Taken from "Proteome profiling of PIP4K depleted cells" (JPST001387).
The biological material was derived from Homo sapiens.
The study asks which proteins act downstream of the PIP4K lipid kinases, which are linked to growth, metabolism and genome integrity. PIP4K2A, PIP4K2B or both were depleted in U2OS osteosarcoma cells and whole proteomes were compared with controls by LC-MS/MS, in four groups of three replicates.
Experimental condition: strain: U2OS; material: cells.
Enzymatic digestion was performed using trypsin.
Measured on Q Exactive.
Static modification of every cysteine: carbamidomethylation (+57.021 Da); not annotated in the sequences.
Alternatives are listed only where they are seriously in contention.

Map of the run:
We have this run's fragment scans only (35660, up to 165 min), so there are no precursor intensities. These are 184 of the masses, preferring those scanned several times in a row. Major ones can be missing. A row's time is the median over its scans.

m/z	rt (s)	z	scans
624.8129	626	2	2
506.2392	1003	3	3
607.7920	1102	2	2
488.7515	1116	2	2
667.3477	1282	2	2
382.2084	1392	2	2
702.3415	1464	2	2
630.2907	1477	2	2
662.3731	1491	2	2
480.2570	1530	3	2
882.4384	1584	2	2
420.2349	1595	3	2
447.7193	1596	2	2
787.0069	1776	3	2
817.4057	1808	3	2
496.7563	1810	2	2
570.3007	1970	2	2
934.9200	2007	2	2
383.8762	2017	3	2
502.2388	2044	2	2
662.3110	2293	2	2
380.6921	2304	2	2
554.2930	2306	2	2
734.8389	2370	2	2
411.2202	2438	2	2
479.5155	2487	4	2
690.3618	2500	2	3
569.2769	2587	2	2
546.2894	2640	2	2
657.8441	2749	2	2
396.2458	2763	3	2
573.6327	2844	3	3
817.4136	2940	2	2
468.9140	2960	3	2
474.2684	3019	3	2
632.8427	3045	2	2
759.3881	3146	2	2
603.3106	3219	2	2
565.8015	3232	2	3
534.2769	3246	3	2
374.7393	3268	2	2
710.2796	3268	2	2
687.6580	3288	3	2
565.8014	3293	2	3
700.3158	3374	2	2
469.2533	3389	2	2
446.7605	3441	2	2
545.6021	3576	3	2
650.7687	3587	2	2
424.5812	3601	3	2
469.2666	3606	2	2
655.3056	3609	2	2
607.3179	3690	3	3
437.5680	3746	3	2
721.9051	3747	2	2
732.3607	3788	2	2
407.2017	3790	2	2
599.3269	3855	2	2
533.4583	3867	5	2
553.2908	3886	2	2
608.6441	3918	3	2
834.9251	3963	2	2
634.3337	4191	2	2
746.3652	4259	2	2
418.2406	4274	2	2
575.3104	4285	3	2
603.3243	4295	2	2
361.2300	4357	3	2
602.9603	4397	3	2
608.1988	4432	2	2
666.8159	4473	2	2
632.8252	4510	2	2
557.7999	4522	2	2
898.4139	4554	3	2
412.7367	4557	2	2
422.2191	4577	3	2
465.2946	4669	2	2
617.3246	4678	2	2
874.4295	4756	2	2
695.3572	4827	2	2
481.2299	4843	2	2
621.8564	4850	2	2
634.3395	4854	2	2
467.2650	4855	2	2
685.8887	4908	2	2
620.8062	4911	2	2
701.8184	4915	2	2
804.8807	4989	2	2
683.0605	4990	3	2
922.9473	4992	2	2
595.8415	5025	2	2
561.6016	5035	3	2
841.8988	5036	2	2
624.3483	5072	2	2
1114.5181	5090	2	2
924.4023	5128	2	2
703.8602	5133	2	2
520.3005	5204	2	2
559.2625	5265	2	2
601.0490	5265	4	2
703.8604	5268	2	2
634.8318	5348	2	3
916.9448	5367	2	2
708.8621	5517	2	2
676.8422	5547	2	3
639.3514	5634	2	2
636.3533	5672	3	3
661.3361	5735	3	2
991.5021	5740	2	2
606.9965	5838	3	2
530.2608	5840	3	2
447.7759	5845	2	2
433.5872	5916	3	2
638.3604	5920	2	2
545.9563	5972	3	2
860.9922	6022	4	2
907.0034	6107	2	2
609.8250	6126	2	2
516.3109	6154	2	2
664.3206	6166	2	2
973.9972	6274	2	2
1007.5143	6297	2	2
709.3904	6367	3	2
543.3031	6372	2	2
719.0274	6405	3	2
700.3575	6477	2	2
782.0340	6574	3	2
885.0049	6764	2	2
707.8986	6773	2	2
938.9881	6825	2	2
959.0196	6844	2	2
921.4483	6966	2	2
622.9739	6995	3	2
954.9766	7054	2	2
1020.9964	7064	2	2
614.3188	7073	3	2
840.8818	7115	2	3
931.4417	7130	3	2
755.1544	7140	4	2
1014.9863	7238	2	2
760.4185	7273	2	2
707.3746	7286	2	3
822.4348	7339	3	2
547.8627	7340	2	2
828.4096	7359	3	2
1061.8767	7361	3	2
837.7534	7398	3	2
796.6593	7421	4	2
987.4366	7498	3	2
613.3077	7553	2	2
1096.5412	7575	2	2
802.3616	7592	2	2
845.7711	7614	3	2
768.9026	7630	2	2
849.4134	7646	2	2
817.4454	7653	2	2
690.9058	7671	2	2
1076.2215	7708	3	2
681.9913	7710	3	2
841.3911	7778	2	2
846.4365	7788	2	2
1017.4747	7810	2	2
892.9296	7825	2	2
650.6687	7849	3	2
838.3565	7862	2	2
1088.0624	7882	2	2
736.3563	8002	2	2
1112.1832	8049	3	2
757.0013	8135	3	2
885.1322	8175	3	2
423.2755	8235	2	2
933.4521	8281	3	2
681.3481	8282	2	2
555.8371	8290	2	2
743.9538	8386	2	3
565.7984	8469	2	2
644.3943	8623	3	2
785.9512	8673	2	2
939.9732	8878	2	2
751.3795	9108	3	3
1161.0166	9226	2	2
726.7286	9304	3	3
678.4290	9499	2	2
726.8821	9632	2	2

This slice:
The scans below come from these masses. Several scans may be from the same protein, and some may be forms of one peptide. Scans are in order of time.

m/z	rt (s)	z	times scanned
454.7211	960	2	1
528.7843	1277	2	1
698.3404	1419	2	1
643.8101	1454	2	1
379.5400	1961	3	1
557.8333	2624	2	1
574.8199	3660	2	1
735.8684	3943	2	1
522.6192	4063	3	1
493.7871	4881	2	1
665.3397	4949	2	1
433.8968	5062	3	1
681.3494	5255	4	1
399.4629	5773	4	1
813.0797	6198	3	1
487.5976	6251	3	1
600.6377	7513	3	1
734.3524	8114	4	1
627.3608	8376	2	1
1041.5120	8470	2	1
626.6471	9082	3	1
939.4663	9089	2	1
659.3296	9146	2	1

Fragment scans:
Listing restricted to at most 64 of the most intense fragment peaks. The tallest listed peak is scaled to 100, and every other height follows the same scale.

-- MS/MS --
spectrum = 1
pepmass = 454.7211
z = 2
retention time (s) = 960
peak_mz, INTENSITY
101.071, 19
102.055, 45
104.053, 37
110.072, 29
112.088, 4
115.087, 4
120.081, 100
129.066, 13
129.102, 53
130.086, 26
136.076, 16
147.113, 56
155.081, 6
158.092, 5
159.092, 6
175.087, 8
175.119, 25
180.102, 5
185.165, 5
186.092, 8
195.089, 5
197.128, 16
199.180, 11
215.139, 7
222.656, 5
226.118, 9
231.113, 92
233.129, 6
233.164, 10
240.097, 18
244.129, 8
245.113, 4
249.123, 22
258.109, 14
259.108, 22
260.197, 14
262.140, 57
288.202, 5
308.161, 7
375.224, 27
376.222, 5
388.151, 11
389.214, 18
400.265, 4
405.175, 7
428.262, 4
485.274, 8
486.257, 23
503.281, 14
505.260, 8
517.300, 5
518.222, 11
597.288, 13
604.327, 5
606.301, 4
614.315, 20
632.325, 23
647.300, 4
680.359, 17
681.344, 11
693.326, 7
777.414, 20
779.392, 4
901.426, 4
Best candidate: EFEQIDK [0.99]
From: Tyrosine-protein phosphatase non-receptor type 1 (PTPN1, P18031)
Fragment annotation:
y1 147.113
y2 262.140
y3 375.224
y4 503.281
y5 632.325
y6 779.392
b5 647.300
y1-H2O 129.102
y1-NH3 130.086
y2-H2O 244.129
y2-NH3 245.113
y4-H2O 485.274
y4-NH3 486.257
y5-H2O 614.315
b2-H2O 259.108
b3-H2O 388.151
a1 102.055
a2 249.123
internal EQ-H2O 240.097
internal EQ 258.109
internal FEQ 405.175
Imm-Q 101.071
Imm-F 120.081

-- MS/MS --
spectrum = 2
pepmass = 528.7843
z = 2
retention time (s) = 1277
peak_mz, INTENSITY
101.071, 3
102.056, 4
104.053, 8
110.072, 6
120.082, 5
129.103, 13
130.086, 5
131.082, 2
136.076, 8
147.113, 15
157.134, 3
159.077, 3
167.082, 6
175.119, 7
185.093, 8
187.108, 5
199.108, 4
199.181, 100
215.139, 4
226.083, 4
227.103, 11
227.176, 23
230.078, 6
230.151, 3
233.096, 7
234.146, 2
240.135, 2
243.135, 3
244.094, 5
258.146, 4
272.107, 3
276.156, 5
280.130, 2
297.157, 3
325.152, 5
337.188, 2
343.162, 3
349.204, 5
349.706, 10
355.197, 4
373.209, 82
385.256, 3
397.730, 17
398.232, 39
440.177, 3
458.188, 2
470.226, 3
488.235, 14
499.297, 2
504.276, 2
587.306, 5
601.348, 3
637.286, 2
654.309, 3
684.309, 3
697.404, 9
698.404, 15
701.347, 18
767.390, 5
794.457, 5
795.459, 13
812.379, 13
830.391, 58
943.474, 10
Best candidate: LIENVDPEK [0.99]
From: Gamma-soluble NSF attachment protein (NAPG, Q99747)
Fragment annotation:
y1 147.113
y2 276.156
y3 373.209
y4 488.235
y5 587.306
y6 701.347
y7 830.391
y8 943.474
b2 227.176
y1-H2O 129.103
y1-NH3 130.086
y2-H2O 258.146
y3-H2O 355.197
y4-H2O 470.226
y7-H2O 812.379
a2 199.181
internal PE-CO 199.108
internal IE-CO 215.139
internal EN-H2O 226.083
internal PE 227.103
internal IE 243.135
internal EN 244.094
internal ENV-H2O 325.152
internal ENV 343.162
internal ENVD 458.188
Imm-E 102.056
Apparently also in the isolation window: EMPPTNPIR/2 at m/z 527.77, with y1 175.119, y3 385.256, y4 499.297, y6 697.404, y7 794.457

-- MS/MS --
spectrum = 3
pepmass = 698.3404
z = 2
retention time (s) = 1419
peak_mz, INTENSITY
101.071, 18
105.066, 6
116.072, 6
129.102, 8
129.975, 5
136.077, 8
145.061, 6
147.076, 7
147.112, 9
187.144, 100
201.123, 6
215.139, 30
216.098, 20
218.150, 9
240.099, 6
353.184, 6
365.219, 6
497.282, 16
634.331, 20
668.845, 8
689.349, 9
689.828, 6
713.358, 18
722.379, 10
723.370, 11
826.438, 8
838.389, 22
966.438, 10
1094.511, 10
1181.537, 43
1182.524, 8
Best candidate: TLSGAQDSEAAFAK [0.99]
From: Telomeric repeat-binding factor 2 (TERF2, Q15554)
Fragment annotation:
y1 147.112
y2 218.150
y3 365.219
y7 723.370
y8 838.389
y9 966.438
y11 1094.511
y12 1181.537
b2 215.139
y1-H2O 129.102
y2-NH3 201.123
y7-H2O++ 353.184
a2 187.144
precursor-H2O++ 689.349
precursor-NH3++ 689.828
internal SG 145.061
internal SGA 216.098
Imm-Q 101.071

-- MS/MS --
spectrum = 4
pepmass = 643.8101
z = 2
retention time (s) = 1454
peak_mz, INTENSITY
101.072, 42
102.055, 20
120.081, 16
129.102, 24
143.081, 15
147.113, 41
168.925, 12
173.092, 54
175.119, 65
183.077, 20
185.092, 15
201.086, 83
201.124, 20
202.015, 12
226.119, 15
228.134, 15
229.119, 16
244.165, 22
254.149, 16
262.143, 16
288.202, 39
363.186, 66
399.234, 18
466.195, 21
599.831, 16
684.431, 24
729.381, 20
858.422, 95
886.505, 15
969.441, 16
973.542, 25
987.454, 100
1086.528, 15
Best candidate: EAVEEN(-17.03)GVITDK [0.70]
From: Lymphokine-activated killer T-cell-originated protein kinase (PBK, Q96KB5), if the peptide is right
Fragment annotation:
y1 147.113
y2 262.143
y3 363.186
y7 729.381
y8 858.422
y9 987.454
y10 1086.528
b2 201.086
y1-H2O 129.102
y9-H2O 969.441
b2-H2O 183.077
a1 102.055
a2 173.092
internal VE-CO 201.124
internal VE 229.119

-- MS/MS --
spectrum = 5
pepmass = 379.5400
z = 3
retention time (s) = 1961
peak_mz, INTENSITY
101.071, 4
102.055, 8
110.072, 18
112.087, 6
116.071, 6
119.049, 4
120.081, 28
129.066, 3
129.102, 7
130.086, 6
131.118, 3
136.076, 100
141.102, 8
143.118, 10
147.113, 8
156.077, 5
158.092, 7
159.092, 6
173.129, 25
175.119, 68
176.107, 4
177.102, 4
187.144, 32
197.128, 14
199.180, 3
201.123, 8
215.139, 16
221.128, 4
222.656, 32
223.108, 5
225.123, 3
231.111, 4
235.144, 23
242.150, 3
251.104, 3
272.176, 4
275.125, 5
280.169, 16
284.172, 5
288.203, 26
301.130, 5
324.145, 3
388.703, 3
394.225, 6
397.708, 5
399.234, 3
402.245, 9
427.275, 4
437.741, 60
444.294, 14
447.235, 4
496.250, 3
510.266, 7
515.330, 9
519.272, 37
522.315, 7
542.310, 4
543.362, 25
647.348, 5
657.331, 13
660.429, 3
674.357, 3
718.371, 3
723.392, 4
Best candidate: VYSLDDIRR [0.99]
From: DNA replication licensing factor MCM6 (MCM6, Q14566)
Fragment annotation:
y1 175.119
y3++ 222.656
y4++ 280.169
y5 674.357
y6++ 394.225
y7++ 437.741
y8++ 519.272
y1-NH3 158.092
y3-NH3 427.275
y5-NH3 657.331
y8-H2O++ 510.266
a2 235.144
internal SL-CO 173.129
internal SL 201.123
internal YS-CO 223.108
internal YS 251.104
Imm-R-NH3 112.087
Imm-Y 136.076

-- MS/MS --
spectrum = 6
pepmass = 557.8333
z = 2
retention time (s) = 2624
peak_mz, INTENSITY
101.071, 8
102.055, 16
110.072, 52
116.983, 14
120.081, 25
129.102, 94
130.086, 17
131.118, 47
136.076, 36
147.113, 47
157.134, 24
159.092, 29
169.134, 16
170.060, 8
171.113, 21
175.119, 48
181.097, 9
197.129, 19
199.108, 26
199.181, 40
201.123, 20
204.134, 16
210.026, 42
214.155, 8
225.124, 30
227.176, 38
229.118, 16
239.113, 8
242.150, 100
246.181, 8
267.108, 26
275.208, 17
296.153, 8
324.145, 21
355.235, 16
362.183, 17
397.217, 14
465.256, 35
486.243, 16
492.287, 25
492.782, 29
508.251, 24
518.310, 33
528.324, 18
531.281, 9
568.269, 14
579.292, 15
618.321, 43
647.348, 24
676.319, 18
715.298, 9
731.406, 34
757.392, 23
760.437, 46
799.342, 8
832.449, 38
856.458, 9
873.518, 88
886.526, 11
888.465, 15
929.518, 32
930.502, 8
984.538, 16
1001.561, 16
Best candidate: IQILEGWKK [0.99]
From: NAD(P)H dehydrogenase [quinone] 1 (NQO1, P15559)
Fragment annotation:
y1 147.113
y2 275.208
y4 518.310
y5 647.348
y6 760.437
y7 873.518
b2 242.150
b3 355.235
y1-H2O 129.102
y1-NH3 130.086
y8-NH3 984.538
y8-H2O++ 492.287
y8-NH3++ 492.782
b2-NH3 225.124
a2 214.155
Imm-Q 101.071
Imm-E 102.055
Imm-W 159.092

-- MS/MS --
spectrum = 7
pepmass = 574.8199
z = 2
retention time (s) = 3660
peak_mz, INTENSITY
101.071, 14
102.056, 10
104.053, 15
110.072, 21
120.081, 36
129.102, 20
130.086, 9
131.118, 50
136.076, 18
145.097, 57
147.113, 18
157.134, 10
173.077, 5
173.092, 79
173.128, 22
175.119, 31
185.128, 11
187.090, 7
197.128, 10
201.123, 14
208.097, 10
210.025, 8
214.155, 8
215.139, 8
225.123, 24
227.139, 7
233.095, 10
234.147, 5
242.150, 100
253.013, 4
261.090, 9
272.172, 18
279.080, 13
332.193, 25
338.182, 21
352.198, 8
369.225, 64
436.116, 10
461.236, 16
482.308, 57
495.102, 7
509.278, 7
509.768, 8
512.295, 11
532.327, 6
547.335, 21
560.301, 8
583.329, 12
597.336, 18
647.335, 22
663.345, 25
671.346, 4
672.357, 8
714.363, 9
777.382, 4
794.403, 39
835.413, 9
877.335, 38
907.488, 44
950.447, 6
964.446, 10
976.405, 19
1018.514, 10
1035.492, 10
Best candidate: LQIFSVEGQK [0.99]
From: Structural maintenance of chromosomes flexible hinge domain-containing protein 1 (SMCHD1, A6NHR9)
Fragment annotation:
y1 147.113
y3 332.193
y4 461.236
y5 560.301
y6 647.335
y7 794.403
y8 907.488
b2 242.150
y1-H2O 129.102
y1-NH3 130.086
y7-NH3 777.382
y9-NH3 1018.514
y9-NH3++ 509.768
b2-NH3 225.123
a2 214.155
Imm-Q 101.071
Imm-E 102.056
Imm-F 120.081

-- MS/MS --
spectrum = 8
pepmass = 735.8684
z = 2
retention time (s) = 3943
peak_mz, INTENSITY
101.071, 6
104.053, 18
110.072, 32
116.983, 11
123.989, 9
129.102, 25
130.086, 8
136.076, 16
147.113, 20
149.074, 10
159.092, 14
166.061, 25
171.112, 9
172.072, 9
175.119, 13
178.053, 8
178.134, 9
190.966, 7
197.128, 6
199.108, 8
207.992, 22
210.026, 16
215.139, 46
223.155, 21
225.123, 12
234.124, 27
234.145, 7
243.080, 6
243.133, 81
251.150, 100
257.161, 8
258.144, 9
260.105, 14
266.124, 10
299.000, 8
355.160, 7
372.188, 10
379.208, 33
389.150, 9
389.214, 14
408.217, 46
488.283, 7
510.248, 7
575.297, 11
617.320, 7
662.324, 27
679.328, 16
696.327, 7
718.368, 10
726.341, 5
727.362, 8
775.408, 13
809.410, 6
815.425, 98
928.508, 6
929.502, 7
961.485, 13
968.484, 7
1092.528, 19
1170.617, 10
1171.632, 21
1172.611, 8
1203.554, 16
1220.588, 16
Best candidate: LHQMWLSWNQK [0.99]
From: Perilipin-3 (PLIN3, O60664)
Fragment annotation:
y1 147.113
y3 389.214
y4 575.297
y5 662.324
y6 775.408
y7 961.485
y8 1092.528
y9 1220.588
y10++ 679.328
b2 251.150
b3 379.208
b4 510.248
b5 696.327
b6 809.410
y1-H2O 129.102
y1-NH3 130.086
y2-H2O 257.161
y2-NH3 258.144
y3-NH3 372.188
y9-NH3 1203.554
a2 223.155
Imm-Q 101.071
Imm-M 104.053
Imm-H 110.072
Imm-W 159.092

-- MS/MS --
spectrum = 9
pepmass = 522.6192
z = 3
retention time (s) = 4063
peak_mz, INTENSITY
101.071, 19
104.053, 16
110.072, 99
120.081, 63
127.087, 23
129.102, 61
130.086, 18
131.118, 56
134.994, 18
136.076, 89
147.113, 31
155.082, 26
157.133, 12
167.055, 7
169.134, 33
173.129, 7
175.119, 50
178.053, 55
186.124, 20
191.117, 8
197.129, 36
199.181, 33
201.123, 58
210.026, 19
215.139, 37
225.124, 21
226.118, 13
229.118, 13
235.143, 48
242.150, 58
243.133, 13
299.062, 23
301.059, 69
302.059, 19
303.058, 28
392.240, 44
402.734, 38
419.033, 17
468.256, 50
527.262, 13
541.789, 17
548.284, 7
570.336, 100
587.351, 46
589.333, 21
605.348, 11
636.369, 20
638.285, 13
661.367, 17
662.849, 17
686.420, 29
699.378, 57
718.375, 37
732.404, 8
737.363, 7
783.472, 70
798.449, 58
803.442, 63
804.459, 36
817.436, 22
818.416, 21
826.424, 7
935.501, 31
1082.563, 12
Best candidate: IQELFHVEPGLQR [0.99]
From: E3 ubiquitin-protein ligase UHRF1 (UHRF1, Q96T88)
Fragment annotation:
y1 175.119
y5 570.336
y6 699.378
y7 798.449
y8 935.501
y8++ 468.256
y9 1082.563
y9++ 541.789
y11++ 662.849
b2 242.150
y10-H2O++ 589.333
y12-NH3++ 718.375
b2-NH3 225.124
internal ELFH 527.262
Imm-Q 101.071
Imm-H 110.072
Imm-F 120.081

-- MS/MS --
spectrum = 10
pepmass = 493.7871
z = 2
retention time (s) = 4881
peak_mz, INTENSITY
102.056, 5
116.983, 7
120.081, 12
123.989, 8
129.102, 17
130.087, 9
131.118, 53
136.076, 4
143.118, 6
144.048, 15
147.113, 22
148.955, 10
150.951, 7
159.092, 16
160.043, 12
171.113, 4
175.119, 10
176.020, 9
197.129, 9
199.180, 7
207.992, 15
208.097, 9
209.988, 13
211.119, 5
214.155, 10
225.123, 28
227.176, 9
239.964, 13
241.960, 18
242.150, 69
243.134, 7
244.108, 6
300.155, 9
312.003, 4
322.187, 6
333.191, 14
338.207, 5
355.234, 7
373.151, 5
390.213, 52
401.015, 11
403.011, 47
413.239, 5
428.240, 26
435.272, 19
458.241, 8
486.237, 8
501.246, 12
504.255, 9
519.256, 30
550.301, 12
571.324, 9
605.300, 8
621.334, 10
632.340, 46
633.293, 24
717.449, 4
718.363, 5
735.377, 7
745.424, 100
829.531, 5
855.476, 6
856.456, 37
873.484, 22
Compared with scan 6, the neutral mass is about 128.09 Da lighter. Shared peaks include that scan's b2, b3 and y1. Shifted by that mass: that scan's y4 to 390.213 (y3 here), y5 to 519.256 (y4 here), y6 to 632.340 (y5 here), y7 to 745.424 (y6 here).
Best candidate: IQILEGWK [0.99]
From: NAD(P)H dehydrogenase [quinone] 1 (NQO1, P15559)
Fragment annotation:
y1 147.113
y2 333.191
y3 390.213
y4 519.256
y5 632.340
y6 745.424
y7 873.484
b2 242.150
b3 355.234
y1-H2O 129.102
y1-NH3 130.087
y4-H2O 501.246
y7-H2O 855.476
y7-NH3 856.456
y7-H2O++ 428.240
b2-NH3 225.123
b3-NH3 338.207
a2 214.155
internal IL-CO 199.180
internal IL 227.176
internal LE 243.134
internal GW 244.108
internal LEG 300.155
internal EGW 373.151
internal ILEG 413.239
internal LEGW 486.237
Imm-E 102.056
Imm-W 159.092
Apparently also in the isolation window: ARFEELNADLFR/3 at m/z 494.26, with y1 175.119, y2 322.187, y3 435.272, b4 504.255, y4 550.301, y5 621.334, y6 735.377

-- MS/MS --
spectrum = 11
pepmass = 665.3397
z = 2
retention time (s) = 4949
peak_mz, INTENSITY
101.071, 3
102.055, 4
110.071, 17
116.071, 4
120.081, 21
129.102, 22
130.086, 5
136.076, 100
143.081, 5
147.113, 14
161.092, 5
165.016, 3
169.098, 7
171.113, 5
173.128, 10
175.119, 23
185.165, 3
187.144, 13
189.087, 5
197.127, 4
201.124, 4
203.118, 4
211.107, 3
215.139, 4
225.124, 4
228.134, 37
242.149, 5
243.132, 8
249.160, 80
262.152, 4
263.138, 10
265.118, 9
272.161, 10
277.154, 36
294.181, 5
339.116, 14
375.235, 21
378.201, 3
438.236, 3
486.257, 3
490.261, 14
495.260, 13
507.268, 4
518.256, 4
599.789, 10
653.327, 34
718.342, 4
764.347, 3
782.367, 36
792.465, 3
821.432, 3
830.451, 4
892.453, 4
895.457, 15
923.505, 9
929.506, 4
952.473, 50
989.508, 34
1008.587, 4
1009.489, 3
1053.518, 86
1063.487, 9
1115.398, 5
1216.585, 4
Best candidate: LYTGLEYDLSR [0.99]
From: Proteasome activator complex subunit 4 (PSME4, Q14997)
Fragment annotation:
y1 175.119
y2 262.152
y3 375.235
y4 490.261
y5 653.327
y6 782.367
y7 895.457
y8 952.473
y9 1053.518
y10 1216.585
b2 277.154
b3 378.201
y9-H2O++ 518.256
y10-H2O++ 599.789
a2 249.160
internal GL 171.113
internal LS-CO 173.128
internal LS 201.124
internal LE-CO 215.139
internal LE-H2O 225.124
internal LE 243.132
internal YT 265.118
internal TGL 272.161
Imm-E 102.055
Imm-Y 136.076

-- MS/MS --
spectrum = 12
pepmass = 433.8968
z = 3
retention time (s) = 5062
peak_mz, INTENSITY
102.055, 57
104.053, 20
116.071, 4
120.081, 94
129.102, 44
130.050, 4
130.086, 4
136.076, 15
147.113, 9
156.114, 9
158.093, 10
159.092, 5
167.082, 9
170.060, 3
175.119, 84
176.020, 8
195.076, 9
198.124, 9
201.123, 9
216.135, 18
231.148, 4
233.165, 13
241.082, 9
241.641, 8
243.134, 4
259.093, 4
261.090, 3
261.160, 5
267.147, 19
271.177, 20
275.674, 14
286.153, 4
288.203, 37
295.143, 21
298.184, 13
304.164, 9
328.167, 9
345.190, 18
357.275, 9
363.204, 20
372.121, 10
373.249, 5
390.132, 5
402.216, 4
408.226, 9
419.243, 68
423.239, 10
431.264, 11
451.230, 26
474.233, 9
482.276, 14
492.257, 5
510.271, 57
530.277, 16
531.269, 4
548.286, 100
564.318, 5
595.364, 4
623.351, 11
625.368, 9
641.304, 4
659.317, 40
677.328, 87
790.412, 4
Best candidate: SKFFIEEMIR [0.99]
From: UDP-glucose 4-epimerase (GALE, Q14376)
Fragment annotation:
y1 175.119
y2 288.203
y3 419.243
y4 548.286
y5 677.328
y6 790.412
b2 216.135
b3 363.204
b4 510.271
b5 623.351
y1-NH3 158.093
y2-NH3 271.177
y3-NH3 402.216
y4-H2O 530.277
y5-H2O 659.317
b2-H2O 198.124
b3-H2O 345.190
b4-H2O 492.257
a4 482.276
a5 595.364
internal FI-CO 233.165
internal EE-H2O 241.082
internal IE 243.134
internal EE 259.093
internal EM 261.090
internal FI 261.160
internal FF-CO 267.147
internal FF 295.143
internal EEM-H2O 372.121
internal EEM 390.132
internal FFI 408.226
internal KFF 423.239
Imm-E 102.055
Imm-M 104.053
Imm-F 120.081

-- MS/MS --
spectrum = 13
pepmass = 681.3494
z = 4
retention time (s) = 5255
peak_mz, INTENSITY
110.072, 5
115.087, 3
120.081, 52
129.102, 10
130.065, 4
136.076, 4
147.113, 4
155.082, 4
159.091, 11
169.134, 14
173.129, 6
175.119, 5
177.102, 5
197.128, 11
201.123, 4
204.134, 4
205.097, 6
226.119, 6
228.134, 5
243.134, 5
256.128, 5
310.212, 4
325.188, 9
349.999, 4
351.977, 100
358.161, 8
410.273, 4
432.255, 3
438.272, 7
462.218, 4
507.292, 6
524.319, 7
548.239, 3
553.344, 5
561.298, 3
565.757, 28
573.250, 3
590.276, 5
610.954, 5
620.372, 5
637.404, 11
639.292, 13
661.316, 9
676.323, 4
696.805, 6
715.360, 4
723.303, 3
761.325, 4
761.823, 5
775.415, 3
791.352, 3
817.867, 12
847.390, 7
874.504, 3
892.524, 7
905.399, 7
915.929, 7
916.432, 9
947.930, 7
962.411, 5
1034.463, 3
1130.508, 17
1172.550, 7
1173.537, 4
Best candidate: KAPLNIPGTPVLEDFPQNDDEKER [0.99]
From: Condensin complex subunit 2 (NCAPH, Q15003)
Fragment annotation:
y1 175.119
y3 432.255
y4 561.298
y5 676.323
y6 791.352
y7 905.399
y9 1130.508
y9++ 565.757
y10++ 639.292
y11++ 696.805
y12++ 761.325
y13++ 817.867
y15++ 915.929
y15+++ 610.954
b4 410.273
b5 524.319
b6 637.404
b9 892.524
b4-NH3++ 197.128
b5-NH3 507.292
b6-NH3 620.372
internal PG 155.082
internal PQ 226.119
internal LN 228.134
internal LE 243.134
internal PGT 256.128
internal PVL 310.212
internal PLN 325.188
internal LED 358.161
internal PLNI 438.272
Imm-F 120.081
y12++ isotope 761.823
y15++ isotope 916.432

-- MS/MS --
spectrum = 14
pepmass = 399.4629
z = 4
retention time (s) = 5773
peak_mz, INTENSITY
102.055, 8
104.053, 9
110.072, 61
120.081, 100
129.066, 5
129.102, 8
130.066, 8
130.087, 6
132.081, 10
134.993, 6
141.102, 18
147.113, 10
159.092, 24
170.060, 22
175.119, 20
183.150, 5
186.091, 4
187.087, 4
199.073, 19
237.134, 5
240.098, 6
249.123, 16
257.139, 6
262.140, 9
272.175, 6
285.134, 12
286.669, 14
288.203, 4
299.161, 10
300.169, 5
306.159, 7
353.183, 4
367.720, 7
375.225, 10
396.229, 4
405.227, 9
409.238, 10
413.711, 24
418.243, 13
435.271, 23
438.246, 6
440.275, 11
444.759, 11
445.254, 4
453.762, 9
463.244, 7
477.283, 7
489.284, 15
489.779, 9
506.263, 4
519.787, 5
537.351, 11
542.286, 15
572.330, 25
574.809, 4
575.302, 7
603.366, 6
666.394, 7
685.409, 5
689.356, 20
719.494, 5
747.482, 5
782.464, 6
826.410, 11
Best candidate: LWEQLVHFHVMR [0.99]
From: Proteasome assembly chaperone 4 (PSMG4, Q5JS54)
Fragment annotation:
y1 175.119
y2 306.159
y3 405.227
y4 542.286
y5 689.356
y6 826.410
y6++ 413.711
y7++ 463.244
y8++ 519.787
b2 300.169
y9-NH3++ 575.302
a2 272.175
internal VH 237.134
internal HF-CO 257.139
internal HF 285.134
Imm-E 102.055
Imm-M 104.053
Imm-H 110.072
Imm-F 120.081
Imm-W 159.092

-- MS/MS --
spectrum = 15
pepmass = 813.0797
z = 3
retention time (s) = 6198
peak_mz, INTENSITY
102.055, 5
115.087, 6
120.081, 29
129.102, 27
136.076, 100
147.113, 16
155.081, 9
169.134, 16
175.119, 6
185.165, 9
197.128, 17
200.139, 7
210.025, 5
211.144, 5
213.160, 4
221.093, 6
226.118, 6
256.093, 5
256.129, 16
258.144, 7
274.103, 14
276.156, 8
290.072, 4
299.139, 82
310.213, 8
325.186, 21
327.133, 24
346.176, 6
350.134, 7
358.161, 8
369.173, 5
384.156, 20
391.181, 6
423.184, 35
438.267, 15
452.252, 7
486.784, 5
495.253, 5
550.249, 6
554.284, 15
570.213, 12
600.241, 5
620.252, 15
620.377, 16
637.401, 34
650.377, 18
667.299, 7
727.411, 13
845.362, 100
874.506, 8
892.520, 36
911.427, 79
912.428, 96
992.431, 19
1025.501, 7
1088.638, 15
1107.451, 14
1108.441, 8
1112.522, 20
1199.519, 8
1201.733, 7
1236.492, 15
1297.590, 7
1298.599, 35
Against scan 13, the neutral mass is about 285.15 Da lighter. The peaks in common include scan 13's b6 and b9. Moved by the same mass, divided by the ion's charge: scan 13's y5 to 391.181 (y3 here), y7 to 620.252 (y5 here), y9 to 845.362 (y7 here), y9++ to 423.184 (y7++ here).
Best candidate: KAPLNIPGTPVLEDFPQNDDEK [0.99]
From: Condensin complex subunit 2 (NCAPH, Q15003)
Fragment annotation:
y1 147.113
y2 276.156
y3 391.181
y5 620.252
y7 845.362
y7++ 423.184
y8 992.431
y9 1107.451
y10 1236.492
b2 200.139
b6 637.401
b9 892.520
b11 1088.638
b12 1201.733
y1-H2O 129.102
y2-H2O 258.144
b4-NH3++ 197.128
b6-NH3 620.377
b9-H2O 874.506
b10-NH3++ 486.784
internal PGT 256.129
internal PVL 310.213
internal PLN 325.186
internal LED 358.161
internal PLNI 438.267
internal PGTPV 452.252
internal PVLED 554.284
internal PQNDD 570.213
Imm-E 102.055
Imm-F 120.081
Apparently also in the isolation window: YYGESLPFGDNSFK/2 at m/z 812.37, with b2 327.133, b3 384.156, y4 495.253, y6 667.299, y8 911.427

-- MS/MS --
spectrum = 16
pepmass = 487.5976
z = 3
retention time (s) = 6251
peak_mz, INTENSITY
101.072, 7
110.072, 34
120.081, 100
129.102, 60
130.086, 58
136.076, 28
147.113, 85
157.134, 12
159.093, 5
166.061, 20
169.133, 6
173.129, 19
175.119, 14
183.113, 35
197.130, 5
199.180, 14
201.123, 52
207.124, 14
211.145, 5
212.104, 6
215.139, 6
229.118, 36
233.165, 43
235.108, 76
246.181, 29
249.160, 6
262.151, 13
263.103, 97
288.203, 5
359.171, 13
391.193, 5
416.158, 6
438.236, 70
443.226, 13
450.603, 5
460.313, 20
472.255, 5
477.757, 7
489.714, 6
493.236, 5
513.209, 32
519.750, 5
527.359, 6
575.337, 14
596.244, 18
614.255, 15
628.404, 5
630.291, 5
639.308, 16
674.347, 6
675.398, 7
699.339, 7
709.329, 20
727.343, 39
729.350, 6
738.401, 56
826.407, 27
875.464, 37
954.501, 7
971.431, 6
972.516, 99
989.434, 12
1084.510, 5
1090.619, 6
Best candidate: IDFLPHYDTLVK [0.99]
From: Structural maintenance of chromosomes flexible hinge domain-containing protein 1 (SMCHD1, A6NHR9)
Fragment annotation:
y1 147.113
y2 246.181
y4 460.313
y5 575.337
y6 738.401
y7 875.464
y7++ 438.236
y8 972.516
y11++ 674.347
b2 229.118
y1-H2O 129.102
y1-NH3 130.086
y8-H2O 954.501
y8-H2O++ 477.757
b9-H2O 1084.510
a2 201.123
internal TL-H2O 197.130
internal LP 211.145
internal TL 215.139
internal DF-CO 235.108
internal DF 263.103
internal HYD 416.158
internal PHYD 513.209
internal PHYDT 614.255
internal PHYDTL 727.343
Imm-H 110.072
Imm-F 120.081
Imm-Y 136.076

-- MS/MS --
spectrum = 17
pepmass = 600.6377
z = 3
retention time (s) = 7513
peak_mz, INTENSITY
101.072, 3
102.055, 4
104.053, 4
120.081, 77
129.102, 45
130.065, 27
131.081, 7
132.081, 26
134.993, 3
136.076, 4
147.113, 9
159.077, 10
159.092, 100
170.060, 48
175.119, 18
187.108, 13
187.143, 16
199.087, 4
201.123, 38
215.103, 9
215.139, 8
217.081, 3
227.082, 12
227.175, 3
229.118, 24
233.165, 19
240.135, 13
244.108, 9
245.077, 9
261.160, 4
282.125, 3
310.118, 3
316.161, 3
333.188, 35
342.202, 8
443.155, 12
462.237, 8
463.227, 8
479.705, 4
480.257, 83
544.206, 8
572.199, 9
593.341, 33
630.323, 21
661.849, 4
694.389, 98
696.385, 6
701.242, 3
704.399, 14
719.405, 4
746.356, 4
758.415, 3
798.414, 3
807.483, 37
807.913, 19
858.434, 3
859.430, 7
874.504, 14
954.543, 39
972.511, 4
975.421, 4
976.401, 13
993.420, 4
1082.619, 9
Best candidate: WGTDEEKFITIFGTR [0.99]
From: Annexin A5 (ANXA5, P08758)
Fragment annotation:
y1 175.119
y3 333.188
y4 480.257
y5 593.341
y6 694.389
y8 954.543
b2 244.108
y3-NH3 316.161
y4-NH3 463.227
y14-H2O++ 798.414
b8-H2O 975.421
b8-NH3 976.401
internal GT-CO 131.081
internal GT 159.077
internal IT-CO 187.143
internal IT 215.139
internal TD 217.081
internal FI-CO 233.165
internal DE 245.077
internal FI 261.160
Imm-E 102.055
Imm-F 120.081
Imm-W 159.092

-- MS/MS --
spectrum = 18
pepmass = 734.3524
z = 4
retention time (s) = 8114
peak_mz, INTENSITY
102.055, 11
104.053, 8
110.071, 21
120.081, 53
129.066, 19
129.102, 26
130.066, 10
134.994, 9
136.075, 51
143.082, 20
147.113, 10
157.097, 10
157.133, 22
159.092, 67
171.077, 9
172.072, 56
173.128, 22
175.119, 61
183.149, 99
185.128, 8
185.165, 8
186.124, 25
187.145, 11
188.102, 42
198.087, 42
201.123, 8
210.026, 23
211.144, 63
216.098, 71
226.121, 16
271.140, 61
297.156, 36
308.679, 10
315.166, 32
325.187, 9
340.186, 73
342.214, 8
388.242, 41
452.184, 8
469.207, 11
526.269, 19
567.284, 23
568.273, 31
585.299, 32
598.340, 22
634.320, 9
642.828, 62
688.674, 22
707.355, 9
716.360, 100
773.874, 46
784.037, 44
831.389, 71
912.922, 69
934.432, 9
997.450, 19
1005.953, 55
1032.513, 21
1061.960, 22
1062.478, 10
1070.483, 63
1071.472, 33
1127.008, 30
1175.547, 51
Best candidate: NTVGNVPLEWYDDFPHVGYDLDGRR [0.99]
From: Ribosome biogenesis protein BOP1 (BOP1, Q14137)
Fragment annotation:
y1 175.119
y3 388.242
y5++ 308.679
y11++ 642.828
y12++ 716.360
y13++ 773.874
y14++ 831.389
y15++ 912.922
y16++ 1005.953
y17++ 1070.483
y19++ 1175.547
y19+++ 784.037
b2 216.098
b3 315.166
b6 585.299
y5-H2O 598.340
y8-NH3 934.432
y9-H2O 1032.513
y11-NH3++ 634.320
y12-H2O++ 707.355
y16-NH3++ 997.450
y17-NH3++ 1061.960
b2-H2O 198.087
b3-H2O 297.156
b5-NH3 469.207
b6-H2O 567.284
b6-NH3 568.273
a2 188.102
internal VG-CO 129.102
internal VG 157.097
internal GN 172.072
internal TV-CO 173.128
internal PL-CO 183.149
internal TV 201.123
internal PL 211.144
internal VGN 271.140
internal PLE 340.186
internal PLEW 526.269
Imm-E 102.055
Imm-H 110.071
Imm-F 120.081
Imm-Y 136.075
Imm-W 159.092

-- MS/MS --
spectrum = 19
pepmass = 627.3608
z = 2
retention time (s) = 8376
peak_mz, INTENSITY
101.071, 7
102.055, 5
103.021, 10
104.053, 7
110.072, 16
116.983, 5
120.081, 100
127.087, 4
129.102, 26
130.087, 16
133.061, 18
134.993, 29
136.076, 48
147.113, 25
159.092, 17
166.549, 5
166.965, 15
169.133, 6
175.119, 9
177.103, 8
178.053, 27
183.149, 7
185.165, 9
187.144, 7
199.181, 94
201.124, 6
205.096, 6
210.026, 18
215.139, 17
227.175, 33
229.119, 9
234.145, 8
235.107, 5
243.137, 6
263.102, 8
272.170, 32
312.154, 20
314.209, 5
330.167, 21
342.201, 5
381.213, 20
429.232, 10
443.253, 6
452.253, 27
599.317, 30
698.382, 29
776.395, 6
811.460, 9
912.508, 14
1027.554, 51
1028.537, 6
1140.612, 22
Best candidate: ILDTLVFAFSK [0.99]
From: Transportin-1 (TNPO1, Q92973)
Fragment annotation:
y1 147.113
y2 234.145
y3 381.213
y4 452.253
y5 599.317
y6 698.382
y7 811.460
y8 912.508
y9 1027.554
y10 1140.612
b2 227.175
b3 342.201
b4 443.253
y1-H2O 129.102
y1-NH3 130.087
a2 199.181
a3 314.209
internal TL-CO 187.144
internal LD-CO 201.124
internal TL 215.139
internal LD 229.119
internal FS 235.107
internal LDT-H2O 312.154
internal LDT 330.167
internal DTLV 429.232
Imm-F 120.081

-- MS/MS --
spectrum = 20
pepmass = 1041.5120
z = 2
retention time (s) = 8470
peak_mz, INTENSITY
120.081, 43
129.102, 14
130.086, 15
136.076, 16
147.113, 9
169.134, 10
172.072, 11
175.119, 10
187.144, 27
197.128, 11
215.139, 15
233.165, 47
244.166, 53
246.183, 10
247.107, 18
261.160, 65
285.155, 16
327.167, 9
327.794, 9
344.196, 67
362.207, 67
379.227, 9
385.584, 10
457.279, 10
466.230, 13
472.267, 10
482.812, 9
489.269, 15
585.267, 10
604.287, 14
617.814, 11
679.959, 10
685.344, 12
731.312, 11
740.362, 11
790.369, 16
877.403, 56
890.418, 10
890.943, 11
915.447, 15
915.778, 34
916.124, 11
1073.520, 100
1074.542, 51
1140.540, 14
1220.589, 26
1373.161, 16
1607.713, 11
Best candidate: IFTLGNSEFPVSWDNEVK [0.99]
From: Actin-histidine N-methyltransferase (SETD3, Q86TU7)
Fragment annotation:
y1 147.113
y2 246.183
y4 489.269
y5 604.287
y6 790.369
y7 877.403
y9 1073.520
y10 1220.589
y14 1607.713
b2 261.160
b3 362.207
y1-H2O 129.102
y1-NH3 130.086
b3-H2O 344.196
b4-H2O 457.279
a2 233.165
internal PV-CO 169.134
internal GN 172.072
internal TL-CO 187.144
internal PV 197.128
internal TL 215.139
internal LGN 285.155
internal PVSWD 585.267
Imm-F 120.081

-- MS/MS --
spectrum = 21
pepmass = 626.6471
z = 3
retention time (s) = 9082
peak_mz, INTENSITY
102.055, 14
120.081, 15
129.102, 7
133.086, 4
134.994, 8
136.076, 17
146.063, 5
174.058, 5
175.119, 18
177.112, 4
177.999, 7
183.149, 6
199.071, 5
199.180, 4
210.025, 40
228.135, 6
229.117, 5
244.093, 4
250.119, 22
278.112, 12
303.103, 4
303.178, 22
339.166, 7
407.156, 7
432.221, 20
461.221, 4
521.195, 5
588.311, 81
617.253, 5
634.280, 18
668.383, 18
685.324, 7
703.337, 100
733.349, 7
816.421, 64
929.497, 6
Best candidate: NYENLVDTLLDGVEQR [0.99]
From: Proteasome activator complex subunit 4 (PSME4, Q14997)
Fragment annotation:
y1 175.119
y2 303.178
y3 432.221
y5 588.311
y6 703.337
y7 816.421
y8 929.497
b2 278.112
b3 407.156
b4 521.195
b5 634.280
b6 733.349
y6-H2O 685.324
b5-NH3 617.253
a2 250.119
internal NL 228.135
internal LD 229.117
internal EN 244.093
Imm-E 102.055
Imm-Y 136.076

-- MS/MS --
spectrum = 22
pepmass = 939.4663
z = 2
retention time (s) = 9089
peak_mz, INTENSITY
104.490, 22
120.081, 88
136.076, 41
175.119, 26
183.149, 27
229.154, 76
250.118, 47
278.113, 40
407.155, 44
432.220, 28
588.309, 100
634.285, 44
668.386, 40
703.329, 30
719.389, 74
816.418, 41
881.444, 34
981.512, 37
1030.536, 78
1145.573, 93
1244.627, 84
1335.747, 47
Same neutral mass as scan 21, at another charge and at about the same time. Recurring here: scan 21's b2, b3, b5, y1, y3, y5, y6 and y7.
Best candidate: NYENLVDTLLDGVEQR [0.99]
From: Proteasome activator complex subunit 4 (PSME4, Q14997)
Fragment annotation:
y1 175.119
y3 432.220
y5 588.309
y6 703.329
y7 816.418
y10 1145.573
b2 278.113
b3 407.155
b5 634.285
a2 250.118
Imm-Y 136.076

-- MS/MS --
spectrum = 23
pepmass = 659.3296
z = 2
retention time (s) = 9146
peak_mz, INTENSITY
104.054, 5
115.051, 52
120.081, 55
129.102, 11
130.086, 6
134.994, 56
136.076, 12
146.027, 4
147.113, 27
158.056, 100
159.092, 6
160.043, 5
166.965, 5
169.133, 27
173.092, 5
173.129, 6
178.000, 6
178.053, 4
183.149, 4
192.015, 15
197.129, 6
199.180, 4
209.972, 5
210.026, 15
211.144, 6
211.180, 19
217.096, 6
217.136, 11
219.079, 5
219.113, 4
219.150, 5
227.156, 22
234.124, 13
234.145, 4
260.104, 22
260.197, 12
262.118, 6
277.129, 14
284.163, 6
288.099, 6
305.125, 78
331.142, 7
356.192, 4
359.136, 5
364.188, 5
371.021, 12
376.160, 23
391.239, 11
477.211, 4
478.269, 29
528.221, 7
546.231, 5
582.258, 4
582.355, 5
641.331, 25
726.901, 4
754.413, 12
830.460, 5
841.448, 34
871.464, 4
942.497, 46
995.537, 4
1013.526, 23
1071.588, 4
Best candidate: (+43.01)-NFATSLYSMIK [0.85]
From: Annexin A5 (ANXA5, P08758)
Fragment annotation:
y1 147.113
y2 260.197
y3 391.239
y4 478.269
y5 641.331
y6 754.413
y7 841.448
y8 942.497
y9 1013.526
b1 158.056
b2 305.125
b3 376.160
b4 477.211
y1-H2O 129.102
y1-NH3 130.086
b2-NH3 288.099
b3-NH3 359.136
b5-H2O 546.231
a2 277.129
internal AT 173.092
internal SM 219.079
internal FA 219.113
internal SLY 364.188
Imm-M 104.054
Imm-F 120.081
Imm-Y 136.076

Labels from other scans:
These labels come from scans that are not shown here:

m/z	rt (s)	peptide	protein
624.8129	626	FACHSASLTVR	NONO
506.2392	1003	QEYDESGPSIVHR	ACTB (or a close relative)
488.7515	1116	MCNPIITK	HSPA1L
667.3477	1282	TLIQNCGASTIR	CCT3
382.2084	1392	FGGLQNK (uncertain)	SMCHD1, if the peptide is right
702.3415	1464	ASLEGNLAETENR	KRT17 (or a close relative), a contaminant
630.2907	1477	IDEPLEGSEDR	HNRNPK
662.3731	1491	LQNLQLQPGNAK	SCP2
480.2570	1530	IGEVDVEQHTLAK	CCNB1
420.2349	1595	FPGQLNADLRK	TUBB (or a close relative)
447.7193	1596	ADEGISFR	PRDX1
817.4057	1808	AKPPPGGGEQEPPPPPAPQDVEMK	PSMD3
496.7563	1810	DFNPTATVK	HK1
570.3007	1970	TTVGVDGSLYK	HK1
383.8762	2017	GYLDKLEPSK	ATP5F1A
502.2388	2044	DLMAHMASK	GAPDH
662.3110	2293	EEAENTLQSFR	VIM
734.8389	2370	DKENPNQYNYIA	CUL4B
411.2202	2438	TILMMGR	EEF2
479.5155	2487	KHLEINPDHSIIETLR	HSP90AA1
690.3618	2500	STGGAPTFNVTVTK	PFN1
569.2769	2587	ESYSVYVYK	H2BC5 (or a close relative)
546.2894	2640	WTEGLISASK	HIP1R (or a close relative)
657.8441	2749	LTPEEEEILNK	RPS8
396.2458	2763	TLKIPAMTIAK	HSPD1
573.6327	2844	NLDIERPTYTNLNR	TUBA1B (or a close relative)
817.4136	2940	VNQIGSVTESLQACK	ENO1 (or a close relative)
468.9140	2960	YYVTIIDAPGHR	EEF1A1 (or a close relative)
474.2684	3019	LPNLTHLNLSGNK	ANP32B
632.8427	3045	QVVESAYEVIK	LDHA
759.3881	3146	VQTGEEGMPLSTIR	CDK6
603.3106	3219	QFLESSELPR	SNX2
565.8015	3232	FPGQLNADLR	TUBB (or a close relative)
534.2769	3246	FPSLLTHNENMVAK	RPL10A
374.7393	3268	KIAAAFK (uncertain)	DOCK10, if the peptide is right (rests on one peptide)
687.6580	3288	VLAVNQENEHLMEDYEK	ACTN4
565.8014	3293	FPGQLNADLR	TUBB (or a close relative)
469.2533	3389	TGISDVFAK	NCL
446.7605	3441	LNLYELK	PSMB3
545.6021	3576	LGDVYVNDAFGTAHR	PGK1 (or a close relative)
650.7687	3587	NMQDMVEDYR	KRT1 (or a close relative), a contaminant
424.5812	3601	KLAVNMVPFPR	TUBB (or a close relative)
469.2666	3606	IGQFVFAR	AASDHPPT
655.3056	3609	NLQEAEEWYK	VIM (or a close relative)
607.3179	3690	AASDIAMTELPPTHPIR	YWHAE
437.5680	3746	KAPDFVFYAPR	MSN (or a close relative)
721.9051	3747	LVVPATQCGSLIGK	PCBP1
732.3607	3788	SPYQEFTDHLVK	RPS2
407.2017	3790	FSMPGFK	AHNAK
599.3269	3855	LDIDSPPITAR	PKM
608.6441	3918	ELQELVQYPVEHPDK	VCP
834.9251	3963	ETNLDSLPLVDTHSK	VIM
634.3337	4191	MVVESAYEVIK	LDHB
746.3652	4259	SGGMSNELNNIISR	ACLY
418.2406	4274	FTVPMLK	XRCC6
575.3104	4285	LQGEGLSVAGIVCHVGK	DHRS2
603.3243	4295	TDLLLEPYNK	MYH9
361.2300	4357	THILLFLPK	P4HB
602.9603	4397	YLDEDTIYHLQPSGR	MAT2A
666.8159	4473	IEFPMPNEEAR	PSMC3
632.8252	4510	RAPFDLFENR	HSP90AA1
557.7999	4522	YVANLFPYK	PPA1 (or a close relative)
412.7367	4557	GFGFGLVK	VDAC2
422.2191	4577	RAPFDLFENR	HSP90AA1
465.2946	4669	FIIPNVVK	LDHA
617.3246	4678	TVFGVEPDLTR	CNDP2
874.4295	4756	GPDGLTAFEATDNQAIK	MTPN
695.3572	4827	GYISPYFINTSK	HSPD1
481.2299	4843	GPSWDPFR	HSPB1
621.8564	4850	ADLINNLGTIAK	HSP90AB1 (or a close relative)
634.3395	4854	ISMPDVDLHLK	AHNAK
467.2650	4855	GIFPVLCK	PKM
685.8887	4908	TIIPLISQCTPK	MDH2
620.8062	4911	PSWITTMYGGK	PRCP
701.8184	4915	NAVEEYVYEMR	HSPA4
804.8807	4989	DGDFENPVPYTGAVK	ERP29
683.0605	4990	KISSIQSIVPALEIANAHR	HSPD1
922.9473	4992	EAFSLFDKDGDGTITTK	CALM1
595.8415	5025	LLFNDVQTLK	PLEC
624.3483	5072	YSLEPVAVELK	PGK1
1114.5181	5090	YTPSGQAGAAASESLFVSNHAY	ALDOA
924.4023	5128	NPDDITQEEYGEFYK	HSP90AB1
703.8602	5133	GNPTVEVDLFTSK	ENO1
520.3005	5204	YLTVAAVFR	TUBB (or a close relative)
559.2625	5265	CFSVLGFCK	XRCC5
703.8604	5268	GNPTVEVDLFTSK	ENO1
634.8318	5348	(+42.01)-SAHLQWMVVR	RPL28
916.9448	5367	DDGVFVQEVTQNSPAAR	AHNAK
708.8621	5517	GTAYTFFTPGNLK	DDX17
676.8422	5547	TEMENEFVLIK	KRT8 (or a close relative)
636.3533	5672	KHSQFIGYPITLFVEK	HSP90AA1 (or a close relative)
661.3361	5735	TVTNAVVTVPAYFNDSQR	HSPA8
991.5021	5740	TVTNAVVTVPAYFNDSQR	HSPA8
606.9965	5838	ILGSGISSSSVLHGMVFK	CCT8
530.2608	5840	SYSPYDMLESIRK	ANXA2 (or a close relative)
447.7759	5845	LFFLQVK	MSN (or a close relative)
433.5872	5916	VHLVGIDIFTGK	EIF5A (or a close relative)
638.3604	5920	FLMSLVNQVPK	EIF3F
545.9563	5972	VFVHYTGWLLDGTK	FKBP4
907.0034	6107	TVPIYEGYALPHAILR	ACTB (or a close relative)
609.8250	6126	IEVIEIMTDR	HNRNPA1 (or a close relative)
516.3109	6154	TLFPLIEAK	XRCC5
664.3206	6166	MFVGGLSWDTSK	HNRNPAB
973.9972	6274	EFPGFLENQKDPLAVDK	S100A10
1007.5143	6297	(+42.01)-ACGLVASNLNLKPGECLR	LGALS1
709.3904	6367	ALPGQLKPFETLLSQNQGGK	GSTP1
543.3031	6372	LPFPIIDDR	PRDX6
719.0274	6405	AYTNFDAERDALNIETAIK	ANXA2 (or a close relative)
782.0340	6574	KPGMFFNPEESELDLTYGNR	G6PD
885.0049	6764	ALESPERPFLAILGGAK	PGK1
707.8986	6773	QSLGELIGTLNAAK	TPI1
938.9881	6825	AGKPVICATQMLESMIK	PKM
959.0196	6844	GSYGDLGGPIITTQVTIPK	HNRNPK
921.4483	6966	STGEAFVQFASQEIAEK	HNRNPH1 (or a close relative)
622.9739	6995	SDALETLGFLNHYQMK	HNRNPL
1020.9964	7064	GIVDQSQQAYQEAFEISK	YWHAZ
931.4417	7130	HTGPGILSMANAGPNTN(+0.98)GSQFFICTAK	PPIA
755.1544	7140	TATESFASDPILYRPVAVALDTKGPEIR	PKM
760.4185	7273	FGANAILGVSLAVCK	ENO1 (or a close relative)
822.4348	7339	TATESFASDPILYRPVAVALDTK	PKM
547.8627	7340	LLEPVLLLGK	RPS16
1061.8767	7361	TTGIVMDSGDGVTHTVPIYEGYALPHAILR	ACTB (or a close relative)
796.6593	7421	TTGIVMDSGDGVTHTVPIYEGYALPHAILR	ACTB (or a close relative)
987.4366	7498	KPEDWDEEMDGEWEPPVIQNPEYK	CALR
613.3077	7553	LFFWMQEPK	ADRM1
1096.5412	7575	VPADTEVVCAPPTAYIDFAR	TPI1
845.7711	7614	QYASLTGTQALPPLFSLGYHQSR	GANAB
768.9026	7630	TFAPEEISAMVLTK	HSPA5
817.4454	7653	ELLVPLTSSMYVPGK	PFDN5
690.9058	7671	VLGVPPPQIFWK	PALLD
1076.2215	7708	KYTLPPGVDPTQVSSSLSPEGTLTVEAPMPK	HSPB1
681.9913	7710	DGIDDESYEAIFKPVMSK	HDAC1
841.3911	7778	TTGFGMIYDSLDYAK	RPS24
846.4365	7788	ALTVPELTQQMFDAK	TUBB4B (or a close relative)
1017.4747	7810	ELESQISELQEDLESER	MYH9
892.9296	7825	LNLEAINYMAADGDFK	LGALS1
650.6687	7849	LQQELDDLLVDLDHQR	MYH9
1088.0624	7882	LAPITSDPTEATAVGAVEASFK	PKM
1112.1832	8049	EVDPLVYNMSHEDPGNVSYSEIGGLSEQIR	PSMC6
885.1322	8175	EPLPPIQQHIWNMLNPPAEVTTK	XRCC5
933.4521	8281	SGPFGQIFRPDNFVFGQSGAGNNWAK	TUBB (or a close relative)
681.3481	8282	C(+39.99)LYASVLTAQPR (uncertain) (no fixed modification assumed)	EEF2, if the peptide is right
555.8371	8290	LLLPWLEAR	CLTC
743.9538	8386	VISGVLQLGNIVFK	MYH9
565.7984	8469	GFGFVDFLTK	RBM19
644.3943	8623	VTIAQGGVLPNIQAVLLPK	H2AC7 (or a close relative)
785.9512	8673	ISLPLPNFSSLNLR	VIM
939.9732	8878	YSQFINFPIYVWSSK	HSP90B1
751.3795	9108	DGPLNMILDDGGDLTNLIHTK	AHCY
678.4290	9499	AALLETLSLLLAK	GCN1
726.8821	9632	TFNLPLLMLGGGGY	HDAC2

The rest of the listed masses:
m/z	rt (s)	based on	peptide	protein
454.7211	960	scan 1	EFEQIDK	PTPN1
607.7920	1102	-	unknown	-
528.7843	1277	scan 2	LIENVDPEK	NAPG
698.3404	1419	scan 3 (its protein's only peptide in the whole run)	TLSGAQDSEAAFAK	TERF2 (rests on one peptide)
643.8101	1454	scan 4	EAVEEN(-17.03)GVITDK (uncertain)	PBK, if the peptide is right
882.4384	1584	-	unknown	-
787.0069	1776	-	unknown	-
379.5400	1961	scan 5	VYSLDDIRR	MCM6
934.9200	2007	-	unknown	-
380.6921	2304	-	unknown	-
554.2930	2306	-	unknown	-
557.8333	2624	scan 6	IQILEGWKK	NQO1
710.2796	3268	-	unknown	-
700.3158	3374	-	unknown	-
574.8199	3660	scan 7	LQIFSVEGQK	SMCHD1
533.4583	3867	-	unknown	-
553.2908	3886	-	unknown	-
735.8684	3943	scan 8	LHQMWLSWNQK	PLIN3
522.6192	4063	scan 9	IQELFHVEPGLQR	UHRF1
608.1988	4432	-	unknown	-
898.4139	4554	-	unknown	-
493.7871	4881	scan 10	IQILEGWK	NQO1
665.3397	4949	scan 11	LYTGLEYDLSR	PSME4
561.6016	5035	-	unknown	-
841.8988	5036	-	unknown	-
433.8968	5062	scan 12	SKFFIEEMIR	GALE
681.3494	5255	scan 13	KAPLNIPGTPVLEDFPQNDDEKER	NCAPH
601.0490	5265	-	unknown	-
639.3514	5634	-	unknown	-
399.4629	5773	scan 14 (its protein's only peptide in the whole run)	LWEQLVHFHVMR	PSMG4 (rests on one peptide)
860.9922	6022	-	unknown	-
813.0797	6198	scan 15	KAPLNIPGTPVLEDFPQNDDEK	NCAPH
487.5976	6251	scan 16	IDFLPHYDTLVK	SMCHD1
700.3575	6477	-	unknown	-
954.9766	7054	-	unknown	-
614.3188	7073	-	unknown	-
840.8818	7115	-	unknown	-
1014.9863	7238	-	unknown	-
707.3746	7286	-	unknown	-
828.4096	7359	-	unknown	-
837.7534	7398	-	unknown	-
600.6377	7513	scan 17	WGTDEEKFITIFGTR	ANXA5
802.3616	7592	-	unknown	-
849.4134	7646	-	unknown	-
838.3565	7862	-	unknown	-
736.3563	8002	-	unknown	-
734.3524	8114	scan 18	NTVGNVPLEWYDDFPHVGYDLDGRR	BOP1
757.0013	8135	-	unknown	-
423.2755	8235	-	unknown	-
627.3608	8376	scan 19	ILDTLVFAFSK	TNPO1
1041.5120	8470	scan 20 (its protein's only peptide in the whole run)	IFTLGNSEFPVSWDNEVK	SETD3 (rests on one peptide)
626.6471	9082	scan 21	NYENLVDTLLDGVEQR	PSME4
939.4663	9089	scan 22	NYENLVDTLLDGVEQR	PSME4
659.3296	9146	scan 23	(+43.01)-NFATSLYSMIK	ANXA5
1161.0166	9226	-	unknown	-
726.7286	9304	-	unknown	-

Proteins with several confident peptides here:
- Scans 6 and 10: 2 peptides of NAD(P)H dehydrogenase [quinone] 1 (NQO1, P15559). These scans cover residues 202-210 of its 274 residues.
- Scans 7 and 16: 2 peptides of Structural maintenance of chromosomes flexible hinge domain-containing protein 1 (SMCHD1, A6NHR9). These scans cover residues 115-126 and 1039-1048 of its 2005 residues.
- Scans 11, 21 and 22: 2 peptides of Proteasome activator complex subunit 4 (PSME4, Q14997). These scans cover residues 851-861 and 1142-1157 of its 1843 residues.
- Scans 13 and 15: 2 peptides of Condensin complex subunit 2 (NCAPH, Q15003). These scans cover residues 41-64 of its 741 residues.
- Scans 17 and 23: 2 peptides of Annexin A5 (ANXA5, P08758). These scans cover residues 187-201 and 291-301 of its 320 residues.